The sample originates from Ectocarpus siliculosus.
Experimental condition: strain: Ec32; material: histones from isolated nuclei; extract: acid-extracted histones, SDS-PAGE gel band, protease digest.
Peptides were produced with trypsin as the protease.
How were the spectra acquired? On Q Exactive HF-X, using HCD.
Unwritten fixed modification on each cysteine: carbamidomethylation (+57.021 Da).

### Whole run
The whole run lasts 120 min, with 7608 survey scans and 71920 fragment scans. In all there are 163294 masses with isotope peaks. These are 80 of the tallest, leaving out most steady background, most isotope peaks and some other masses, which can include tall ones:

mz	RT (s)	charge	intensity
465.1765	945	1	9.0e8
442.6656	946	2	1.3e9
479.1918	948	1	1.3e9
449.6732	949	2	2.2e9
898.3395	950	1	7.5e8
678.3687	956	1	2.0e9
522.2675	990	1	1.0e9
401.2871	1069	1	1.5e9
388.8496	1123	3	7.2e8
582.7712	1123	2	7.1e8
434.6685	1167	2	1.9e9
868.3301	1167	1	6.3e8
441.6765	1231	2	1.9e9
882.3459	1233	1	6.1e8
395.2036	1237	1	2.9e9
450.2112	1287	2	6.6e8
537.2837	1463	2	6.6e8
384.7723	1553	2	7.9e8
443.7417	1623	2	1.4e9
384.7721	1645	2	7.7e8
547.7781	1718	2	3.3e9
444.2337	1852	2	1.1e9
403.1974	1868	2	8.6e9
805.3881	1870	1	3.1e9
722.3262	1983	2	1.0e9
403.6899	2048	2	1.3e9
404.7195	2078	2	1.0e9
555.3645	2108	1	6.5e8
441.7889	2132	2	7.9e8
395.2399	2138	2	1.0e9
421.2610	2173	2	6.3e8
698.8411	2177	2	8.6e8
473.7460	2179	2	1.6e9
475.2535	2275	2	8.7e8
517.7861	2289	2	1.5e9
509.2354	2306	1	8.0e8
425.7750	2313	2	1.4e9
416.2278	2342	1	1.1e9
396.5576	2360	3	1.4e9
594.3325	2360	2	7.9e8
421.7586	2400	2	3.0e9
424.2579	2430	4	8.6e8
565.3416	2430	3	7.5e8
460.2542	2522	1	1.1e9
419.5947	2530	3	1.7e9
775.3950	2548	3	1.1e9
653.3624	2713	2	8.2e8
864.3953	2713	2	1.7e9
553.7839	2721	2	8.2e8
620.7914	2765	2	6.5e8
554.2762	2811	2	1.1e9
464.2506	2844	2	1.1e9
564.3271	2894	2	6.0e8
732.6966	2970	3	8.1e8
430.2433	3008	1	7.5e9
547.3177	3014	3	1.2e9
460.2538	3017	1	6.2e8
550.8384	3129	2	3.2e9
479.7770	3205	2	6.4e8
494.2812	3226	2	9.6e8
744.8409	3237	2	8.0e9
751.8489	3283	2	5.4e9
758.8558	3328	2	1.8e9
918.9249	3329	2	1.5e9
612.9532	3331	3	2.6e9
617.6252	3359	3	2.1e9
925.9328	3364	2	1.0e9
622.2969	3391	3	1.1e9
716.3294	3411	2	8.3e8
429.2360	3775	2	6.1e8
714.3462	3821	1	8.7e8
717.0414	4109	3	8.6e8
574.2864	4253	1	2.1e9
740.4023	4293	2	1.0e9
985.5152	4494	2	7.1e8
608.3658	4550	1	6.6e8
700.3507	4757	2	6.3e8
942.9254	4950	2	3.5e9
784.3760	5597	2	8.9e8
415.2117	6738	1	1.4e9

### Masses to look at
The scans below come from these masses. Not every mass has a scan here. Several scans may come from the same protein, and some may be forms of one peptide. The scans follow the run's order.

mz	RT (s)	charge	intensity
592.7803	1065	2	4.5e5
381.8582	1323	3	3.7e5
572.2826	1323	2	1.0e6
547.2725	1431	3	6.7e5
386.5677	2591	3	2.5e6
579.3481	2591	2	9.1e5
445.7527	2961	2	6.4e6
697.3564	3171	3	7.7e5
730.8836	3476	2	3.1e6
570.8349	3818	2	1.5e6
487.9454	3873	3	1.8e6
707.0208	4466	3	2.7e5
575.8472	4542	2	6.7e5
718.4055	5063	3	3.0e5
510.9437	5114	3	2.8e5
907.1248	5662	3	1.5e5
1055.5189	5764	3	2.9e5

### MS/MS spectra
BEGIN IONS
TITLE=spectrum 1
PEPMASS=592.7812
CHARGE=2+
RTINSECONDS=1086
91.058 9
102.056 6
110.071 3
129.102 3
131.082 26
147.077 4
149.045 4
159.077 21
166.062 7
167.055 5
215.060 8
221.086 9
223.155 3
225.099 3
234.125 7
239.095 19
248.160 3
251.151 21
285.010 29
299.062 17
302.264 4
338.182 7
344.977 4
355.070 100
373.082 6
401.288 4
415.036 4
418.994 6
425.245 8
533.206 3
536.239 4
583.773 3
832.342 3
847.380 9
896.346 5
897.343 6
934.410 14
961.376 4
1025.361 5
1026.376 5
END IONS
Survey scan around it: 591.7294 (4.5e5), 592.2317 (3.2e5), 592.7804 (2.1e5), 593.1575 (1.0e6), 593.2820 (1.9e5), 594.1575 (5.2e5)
Fragment matches:
y2: 248.160
y8: 847.380
y9: 934.410
y10++: 536.239
b2: 251.151
b3: 338.182
y1-H2O: 129.102
a2: 223.155
prec-H2O++: 583.773
Imm-E: 102.056
Imm-H: 110.071
First choice: LHSPSDGNETK, strong

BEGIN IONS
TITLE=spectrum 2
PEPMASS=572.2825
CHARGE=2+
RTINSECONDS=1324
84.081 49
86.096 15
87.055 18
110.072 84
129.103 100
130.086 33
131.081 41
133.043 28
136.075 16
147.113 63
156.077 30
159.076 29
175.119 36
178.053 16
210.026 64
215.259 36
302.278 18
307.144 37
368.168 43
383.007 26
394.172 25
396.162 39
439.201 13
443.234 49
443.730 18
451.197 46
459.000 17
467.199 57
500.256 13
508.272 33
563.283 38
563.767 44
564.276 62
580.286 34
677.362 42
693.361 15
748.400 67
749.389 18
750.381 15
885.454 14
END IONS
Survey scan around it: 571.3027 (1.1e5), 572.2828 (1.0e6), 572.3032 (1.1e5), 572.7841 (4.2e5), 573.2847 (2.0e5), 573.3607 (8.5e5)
Fragment matches:
y1: 147.113
y2: 307.144
y3: 394.172
y4: 451.197
y5: 564.276
y6: 677.362
y7: 748.400
y8: 885.454
y8++: 443.234
y9++: 500.256
b4: 396.162
b5: 467.199
b6: 580.286
b7: 693.361
b8: 750.381
y1-H2O: 129.103
y1-NH3: 130.086
a4: 368.168
a5: 439.201
prec-H2O++: 563.283
prec-NH3++: 563.767
Imm-K-NH3: 84.081
Imm-L/I: 86.096
Imm-N: 87.055
Imm-H: 110.072
Imm-C(cam): 133.043
First choice: SGNHALLGSCK, very strong

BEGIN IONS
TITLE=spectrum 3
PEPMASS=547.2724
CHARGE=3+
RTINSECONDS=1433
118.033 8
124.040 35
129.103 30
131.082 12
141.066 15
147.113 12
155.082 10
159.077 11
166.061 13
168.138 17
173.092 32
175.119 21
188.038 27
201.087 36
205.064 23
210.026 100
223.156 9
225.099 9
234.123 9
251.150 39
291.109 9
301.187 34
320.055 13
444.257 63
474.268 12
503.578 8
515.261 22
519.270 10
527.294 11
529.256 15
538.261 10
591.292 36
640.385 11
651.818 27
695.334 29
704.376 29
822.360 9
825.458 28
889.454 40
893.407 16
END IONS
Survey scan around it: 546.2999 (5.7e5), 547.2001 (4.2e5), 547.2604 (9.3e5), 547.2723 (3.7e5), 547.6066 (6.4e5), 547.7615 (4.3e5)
Fragment matches:
y1: 175.119
y4: 474.268
y12++: 651.818
y13++: 695.334
b2: 251.150
a2: 223.156
First choice: LHSPSDGNETKEIGR, strong
Probable co-eluting peptide: GM[Oxidation]GQIM[Oxidation]PTAR (2+), giving b2 205.064, y4 444.257, y5 591.292, y6 704.376, y8 889.454

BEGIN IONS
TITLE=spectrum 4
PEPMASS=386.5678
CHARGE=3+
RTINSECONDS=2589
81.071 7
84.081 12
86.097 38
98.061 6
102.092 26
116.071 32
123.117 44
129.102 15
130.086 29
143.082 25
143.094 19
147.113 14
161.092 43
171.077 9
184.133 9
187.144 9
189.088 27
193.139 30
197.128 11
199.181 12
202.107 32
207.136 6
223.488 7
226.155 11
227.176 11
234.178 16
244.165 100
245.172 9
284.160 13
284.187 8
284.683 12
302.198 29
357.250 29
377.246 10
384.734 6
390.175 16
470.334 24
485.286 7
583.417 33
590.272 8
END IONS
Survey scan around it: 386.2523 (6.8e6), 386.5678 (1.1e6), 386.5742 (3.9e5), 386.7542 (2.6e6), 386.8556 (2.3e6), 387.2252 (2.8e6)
Fragment matches:
y1: 147.113
y1-H2O: 129.102
y1-NH3: 130.086
Imm-K-NH3: 84.081
Imm-L/I: 86.097
First choice: QLVNLDKLSK, weak

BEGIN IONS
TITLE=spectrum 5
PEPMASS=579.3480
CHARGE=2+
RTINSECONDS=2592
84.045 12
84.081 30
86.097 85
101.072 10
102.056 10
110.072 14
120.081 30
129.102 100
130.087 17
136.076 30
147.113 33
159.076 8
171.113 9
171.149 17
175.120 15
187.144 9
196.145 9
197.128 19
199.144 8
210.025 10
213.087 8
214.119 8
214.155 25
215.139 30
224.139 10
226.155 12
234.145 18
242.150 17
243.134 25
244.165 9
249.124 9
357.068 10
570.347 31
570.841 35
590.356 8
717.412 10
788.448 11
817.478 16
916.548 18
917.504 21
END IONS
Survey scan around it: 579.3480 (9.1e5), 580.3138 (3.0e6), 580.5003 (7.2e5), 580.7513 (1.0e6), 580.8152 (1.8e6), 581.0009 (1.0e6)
Fragment matches:
y1: 147.113
y2: 234.145
y5: 590.356
y7: 817.478
y8: 916.548
b2: 242.150
y1-H2O: 129.102
y1-NH3: 130.087
b2-H2O: 224.139
a1: 101.072
a2: 214.155
prec-H2O++: 570.347
prec-NH3++: 570.841
int VN: 214.119
Imm-Q-NH3: 84.045
Imm-K-NH3: 84.081
Imm-L/I: 86.097
First choice: QLVNLDKLSK, very strong

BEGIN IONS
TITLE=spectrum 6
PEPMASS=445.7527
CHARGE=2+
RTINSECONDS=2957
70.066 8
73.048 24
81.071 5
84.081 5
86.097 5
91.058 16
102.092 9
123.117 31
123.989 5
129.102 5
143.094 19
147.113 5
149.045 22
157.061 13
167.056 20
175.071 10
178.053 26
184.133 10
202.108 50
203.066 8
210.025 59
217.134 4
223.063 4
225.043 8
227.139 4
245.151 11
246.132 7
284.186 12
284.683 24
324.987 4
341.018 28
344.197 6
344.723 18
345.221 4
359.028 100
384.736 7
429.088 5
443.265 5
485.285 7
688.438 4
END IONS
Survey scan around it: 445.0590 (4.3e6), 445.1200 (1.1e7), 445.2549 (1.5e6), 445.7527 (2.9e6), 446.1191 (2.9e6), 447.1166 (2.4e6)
Fragment matches: none
First choice: no peptide assigned

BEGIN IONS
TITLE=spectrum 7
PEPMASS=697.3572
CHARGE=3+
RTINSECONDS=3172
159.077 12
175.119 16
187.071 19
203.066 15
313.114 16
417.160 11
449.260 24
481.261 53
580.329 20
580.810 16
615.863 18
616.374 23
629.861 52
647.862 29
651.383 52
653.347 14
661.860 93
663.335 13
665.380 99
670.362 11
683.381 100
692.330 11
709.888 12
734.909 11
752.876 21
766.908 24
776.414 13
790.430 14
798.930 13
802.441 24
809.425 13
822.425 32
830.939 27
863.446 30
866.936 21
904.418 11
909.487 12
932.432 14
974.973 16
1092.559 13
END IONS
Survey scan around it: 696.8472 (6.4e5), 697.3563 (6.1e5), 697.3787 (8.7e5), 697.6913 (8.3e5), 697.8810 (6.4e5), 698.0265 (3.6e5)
Fragment matches:
y1: 175.119
y6: 616.374
y8: 802.441
y12++: 653.347
y13++: 709.888
y14++: 766.908
y15++: 830.939
b2: 187.071
y14-CH4SO++: 734.909
y15-NH3++: 822.425
b4-H2O: 313.114
a2: 159.077
First choice: ADSGVQNLM[Oxidation]LDKGEGAITVR, strong

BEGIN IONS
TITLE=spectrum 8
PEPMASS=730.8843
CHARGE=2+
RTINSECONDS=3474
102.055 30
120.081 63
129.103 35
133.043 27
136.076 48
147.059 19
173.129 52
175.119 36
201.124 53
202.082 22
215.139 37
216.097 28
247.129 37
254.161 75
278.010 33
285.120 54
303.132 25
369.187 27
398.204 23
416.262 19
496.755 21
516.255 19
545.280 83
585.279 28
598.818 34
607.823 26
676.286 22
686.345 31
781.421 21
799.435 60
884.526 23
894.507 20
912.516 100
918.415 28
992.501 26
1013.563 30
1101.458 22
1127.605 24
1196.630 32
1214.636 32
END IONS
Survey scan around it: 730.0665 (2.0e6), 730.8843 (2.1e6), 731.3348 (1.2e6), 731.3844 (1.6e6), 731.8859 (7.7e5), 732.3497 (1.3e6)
Fragment matches:
y2: 247.129
b6: 686.345
b7: 799.435
b8: 912.516
b9: 1013.563
b10: 1127.605
b11: 1214.636
b11++: 607.823
b7-H2O: 781.421
b8-H2O: 894.507
b11-H2O: 1196.630
b11-H2O++: 598.818
a1: 102.055
a2: 215.139
a8: 884.526
int TNS-H2O: 285.120
int TNS: 303.132
First choice: EIGRTEIITNSLD, very strong

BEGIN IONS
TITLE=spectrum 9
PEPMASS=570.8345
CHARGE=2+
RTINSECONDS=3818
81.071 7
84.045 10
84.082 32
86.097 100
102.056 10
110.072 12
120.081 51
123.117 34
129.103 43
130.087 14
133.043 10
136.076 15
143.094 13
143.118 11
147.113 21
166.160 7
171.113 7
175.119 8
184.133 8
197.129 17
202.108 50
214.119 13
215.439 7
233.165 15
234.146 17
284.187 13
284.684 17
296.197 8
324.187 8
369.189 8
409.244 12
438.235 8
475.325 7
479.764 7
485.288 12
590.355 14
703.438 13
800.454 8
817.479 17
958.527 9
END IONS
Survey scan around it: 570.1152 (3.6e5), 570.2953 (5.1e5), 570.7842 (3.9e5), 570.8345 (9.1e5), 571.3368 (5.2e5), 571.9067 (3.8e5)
Compared with scan 5, the neutral mass is about 17.03 Da lighter. Recurring here: scan 5's y1, y2, y5 and y7.
Fragment matches:
y1: 147.113
y2: 234.146
y4: 475.325
y5: 590.355
y6: 703.438
y7: 817.479
y7++: 409.244
b4: 438.235
y1-H2O: 129.103
y1-NH3: 130.087
y7-NH3: 800.454
a1: 84.045
a2: 197.129
a3: 296.197
Imm-K-NH3: 84.082
Imm-L/I: 86.097
First choice: [Gln->pyro-Glu]-QLVNLDKLSK, very strong

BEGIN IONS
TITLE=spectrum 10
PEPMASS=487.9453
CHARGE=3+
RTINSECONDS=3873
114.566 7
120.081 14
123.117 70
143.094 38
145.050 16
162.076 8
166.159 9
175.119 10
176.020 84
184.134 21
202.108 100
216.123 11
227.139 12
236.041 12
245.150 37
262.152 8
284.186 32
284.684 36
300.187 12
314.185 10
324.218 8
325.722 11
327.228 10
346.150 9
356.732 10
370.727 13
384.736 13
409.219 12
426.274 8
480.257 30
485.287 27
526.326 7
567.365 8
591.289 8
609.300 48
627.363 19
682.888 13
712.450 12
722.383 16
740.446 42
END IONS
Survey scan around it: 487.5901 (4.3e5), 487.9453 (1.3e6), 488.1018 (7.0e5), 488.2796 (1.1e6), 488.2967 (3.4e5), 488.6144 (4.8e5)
Fragment matches:
y1: 175.119
y2: 262.152
y3: 409.219
y4: 480.257
y5: 609.300
y6: 722.383
y11++: 682.888
b5: 627.363
b5++: 314.185
b6: 740.446
b6++: 370.727
y5-H2O: 591.289
a6: 712.450
Imm-F: 120.081
First choice: PYRPLLIEAFSR, very strong

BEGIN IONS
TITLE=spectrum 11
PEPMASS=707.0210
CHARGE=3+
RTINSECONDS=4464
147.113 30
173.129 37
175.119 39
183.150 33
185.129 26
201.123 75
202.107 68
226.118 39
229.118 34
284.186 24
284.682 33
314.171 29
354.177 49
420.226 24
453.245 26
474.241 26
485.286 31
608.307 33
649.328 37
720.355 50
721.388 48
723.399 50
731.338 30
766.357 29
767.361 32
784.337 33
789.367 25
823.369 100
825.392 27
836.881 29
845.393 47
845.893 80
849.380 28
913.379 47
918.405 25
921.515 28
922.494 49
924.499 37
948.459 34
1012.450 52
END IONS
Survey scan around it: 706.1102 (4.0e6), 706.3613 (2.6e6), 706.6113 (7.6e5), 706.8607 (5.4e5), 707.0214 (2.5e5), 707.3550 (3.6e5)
Fragment matches:
y1: 175.119
y3++: 202.107
y4: 474.241
y6: 784.337
y7: 913.379
y8: 1012.450
b2: 229.118
y7-CH4SO: 849.380
y14-NH3++: 845.393
a2: 201.123
int LAE: 314.171
int PQQ: 354.177
int PQQV: 453.245
y14-NH3++ iso1: 845.893
First choice: EVLAEIPQQVVEYM[Oxidation]ANNR, strong

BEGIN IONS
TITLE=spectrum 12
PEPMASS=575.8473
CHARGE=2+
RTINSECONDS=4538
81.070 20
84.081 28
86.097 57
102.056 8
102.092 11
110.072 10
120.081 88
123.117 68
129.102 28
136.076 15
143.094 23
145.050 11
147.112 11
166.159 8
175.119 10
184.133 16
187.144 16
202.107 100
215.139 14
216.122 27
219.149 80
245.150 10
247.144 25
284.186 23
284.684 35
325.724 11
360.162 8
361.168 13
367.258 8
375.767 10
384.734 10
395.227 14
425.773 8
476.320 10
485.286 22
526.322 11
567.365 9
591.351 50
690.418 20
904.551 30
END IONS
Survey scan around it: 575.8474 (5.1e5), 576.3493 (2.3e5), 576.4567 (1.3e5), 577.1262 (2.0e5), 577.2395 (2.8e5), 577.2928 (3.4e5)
Fragment matches:
y1: 147.112
y3: 395.227
y5: 591.351
y6: 690.418
y8: 904.551
b2: 247.144
y1-H2O: 129.102
a2: 219.149
Imm-K-NH3: 84.081
Imm-L/I: 86.097
Imm-F: 120.081
First choice: FVTIVPVTFK, very strong

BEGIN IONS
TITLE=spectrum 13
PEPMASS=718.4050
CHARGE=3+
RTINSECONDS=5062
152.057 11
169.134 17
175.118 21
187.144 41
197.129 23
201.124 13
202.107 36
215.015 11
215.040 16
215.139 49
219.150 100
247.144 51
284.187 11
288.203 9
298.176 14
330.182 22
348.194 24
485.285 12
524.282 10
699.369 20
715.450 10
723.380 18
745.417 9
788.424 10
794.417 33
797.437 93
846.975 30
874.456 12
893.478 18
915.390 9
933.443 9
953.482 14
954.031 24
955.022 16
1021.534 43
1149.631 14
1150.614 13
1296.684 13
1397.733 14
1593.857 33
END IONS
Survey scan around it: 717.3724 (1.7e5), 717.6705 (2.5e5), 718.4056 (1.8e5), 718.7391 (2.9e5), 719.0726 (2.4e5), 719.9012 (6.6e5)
Against scan 12, the neutral mass is about 1002.51 Da heavier. Recurring here: scan 12's b2. Moved by the same mass: scan 12's y1 to 1149.631 (y9 here), y3 to 1397.733 (y11 here), y5 to 1593.857 (y13 here).
Fragment matches:
y1: 175.118
y2: 288.203
y6: 745.417
y7: 874.456
y8: 1021.534
y9: 1149.631
y10: 1296.684
y11: 1397.733
y11++: 699.369
y13: 1593.857
y13++: 797.437
y14++: 846.975
y16++: 954.031
b2: 247.144
b3: 348.194
y13-H2O++: 788.424
b3-H2O: 330.182
a2: 219.150
int VP-CO: 169.134
int TI-CO: 187.144
int VP: 197.129
int VT: 201.124
int TI: 215.139
int PVT: 298.176
int TFKF: 524.282
First choice: FVTIVPVTFKFEEVQTLR, very strong

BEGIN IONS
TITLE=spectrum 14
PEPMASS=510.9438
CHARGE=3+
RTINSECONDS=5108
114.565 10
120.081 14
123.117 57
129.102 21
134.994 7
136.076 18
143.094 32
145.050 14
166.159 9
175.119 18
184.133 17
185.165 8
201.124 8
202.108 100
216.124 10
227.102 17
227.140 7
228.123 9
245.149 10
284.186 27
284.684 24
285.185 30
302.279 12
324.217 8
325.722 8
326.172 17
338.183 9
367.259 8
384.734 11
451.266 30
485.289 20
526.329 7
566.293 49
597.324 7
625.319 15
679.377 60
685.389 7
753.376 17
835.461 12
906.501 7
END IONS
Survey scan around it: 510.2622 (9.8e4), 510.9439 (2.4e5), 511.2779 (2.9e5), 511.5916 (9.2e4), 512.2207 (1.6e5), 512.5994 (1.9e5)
Fragment matches:
y1: 175.119
y2: 338.183
y3: 451.266
y4: 566.293
y5: 679.377
y7: 835.461
y8: 906.501
b2: 227.102
b3: 326.172
b6: 625.319
b8: 753.376
a6: 597.324
Imm-Y: 136.076
First choice: PEVEGIAGVLDLYR, very strong

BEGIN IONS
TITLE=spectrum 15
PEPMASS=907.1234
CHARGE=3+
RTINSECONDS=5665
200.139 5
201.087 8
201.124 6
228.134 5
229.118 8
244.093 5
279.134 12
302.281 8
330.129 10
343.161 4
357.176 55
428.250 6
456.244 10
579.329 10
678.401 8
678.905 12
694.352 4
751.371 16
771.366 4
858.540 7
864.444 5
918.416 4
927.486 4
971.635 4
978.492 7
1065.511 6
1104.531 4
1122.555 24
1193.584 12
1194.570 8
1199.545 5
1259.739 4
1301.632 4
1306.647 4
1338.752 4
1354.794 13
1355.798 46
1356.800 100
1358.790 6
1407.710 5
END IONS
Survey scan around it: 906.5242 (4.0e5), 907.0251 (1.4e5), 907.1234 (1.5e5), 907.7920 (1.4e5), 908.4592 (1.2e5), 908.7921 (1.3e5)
Fragment matches:
y5: 579.329
y6: 694.352
y7: 751.371
y8: 864.444
y9: 978.492
y10: 1065.511
y11: 1122.555
y12: 1193.584
y14: 1407.710
b2: 201.087
b3: 330.129
b12: 1199.545
y11-H2O: 1104.531
int LGN[Deamidated]G: 343.161
First choice: AEEVANSNALAEITLAGSNLGN[Deamidated]GSFLR, strong

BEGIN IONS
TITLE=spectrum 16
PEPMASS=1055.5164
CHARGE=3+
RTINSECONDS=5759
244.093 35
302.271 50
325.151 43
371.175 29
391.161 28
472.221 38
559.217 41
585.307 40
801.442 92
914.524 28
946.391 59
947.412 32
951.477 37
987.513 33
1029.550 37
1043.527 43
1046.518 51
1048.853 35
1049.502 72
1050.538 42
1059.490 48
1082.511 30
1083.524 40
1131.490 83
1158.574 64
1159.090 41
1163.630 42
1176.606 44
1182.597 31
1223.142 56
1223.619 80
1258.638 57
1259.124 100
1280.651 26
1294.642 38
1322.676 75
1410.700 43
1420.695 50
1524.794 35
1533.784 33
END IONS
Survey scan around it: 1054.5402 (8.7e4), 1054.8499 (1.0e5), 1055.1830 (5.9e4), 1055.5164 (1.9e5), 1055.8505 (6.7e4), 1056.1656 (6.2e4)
Fragment matches:
y22++: 1158.574
y24++: 1258.638
y26++: 1322.676
b2: 244.093
b3: 391.161
b5-NH3: 559.217
prec-H2O+++: 1048.853
First choice: QDFQGAAECALAQVVGGRDQTWEGLLSGAK via the M+2 peak, very weak

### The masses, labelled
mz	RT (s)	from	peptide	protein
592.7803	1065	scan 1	LHSPSDGNETK	Copine
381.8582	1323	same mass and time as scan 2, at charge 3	SGNHALLGSCK	Copine
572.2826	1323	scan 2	SGNHALLGSCK	Copine
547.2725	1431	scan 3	LHSPSDGNETKEIGR	Copine
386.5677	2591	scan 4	QLVNLDKLSK (uncertain)	Copine, if the peptide is right
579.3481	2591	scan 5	QLVNLDKLSK	Copine
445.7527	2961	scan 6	unknown	-
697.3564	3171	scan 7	ADSGVQNLM[Oxidation]LDKGEGAITVR	Copine
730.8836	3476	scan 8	EIGRTEIITNSLD	Copine
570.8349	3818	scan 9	[Gln->pyro-Glu]-QLVNLDKLSK	Copine
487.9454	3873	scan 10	PYRPLLIEAFSR	Copine
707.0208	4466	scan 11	EVLAEIPQQVVEYM[Oxidation]ANNR	a variant or close relative of Copine
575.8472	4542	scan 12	FVTIVPVTFK	Copine
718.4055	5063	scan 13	FVTIVPVTFKFEEVQTLR	Copine
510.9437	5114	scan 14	PEVEGIAGVLDLYR	Copine
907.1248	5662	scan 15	AEEVANSNALAEITLAGSNLGN[Deamidated]GSFLR	Copine
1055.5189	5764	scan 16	QDFQGAAECALAQVVGGRDQTWEGLLSGAK via the M+2 peak (only a guess)	Copine, if the peptide is right

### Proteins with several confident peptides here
- Scans 1, 2, 3, 5, 7, 8, 9, 10, 11, 12, 13, 14 and 15: 12 peptides of N/a (Copine, D7FXN0) or of its close relatives. Scans 4 and 16 may belong here too.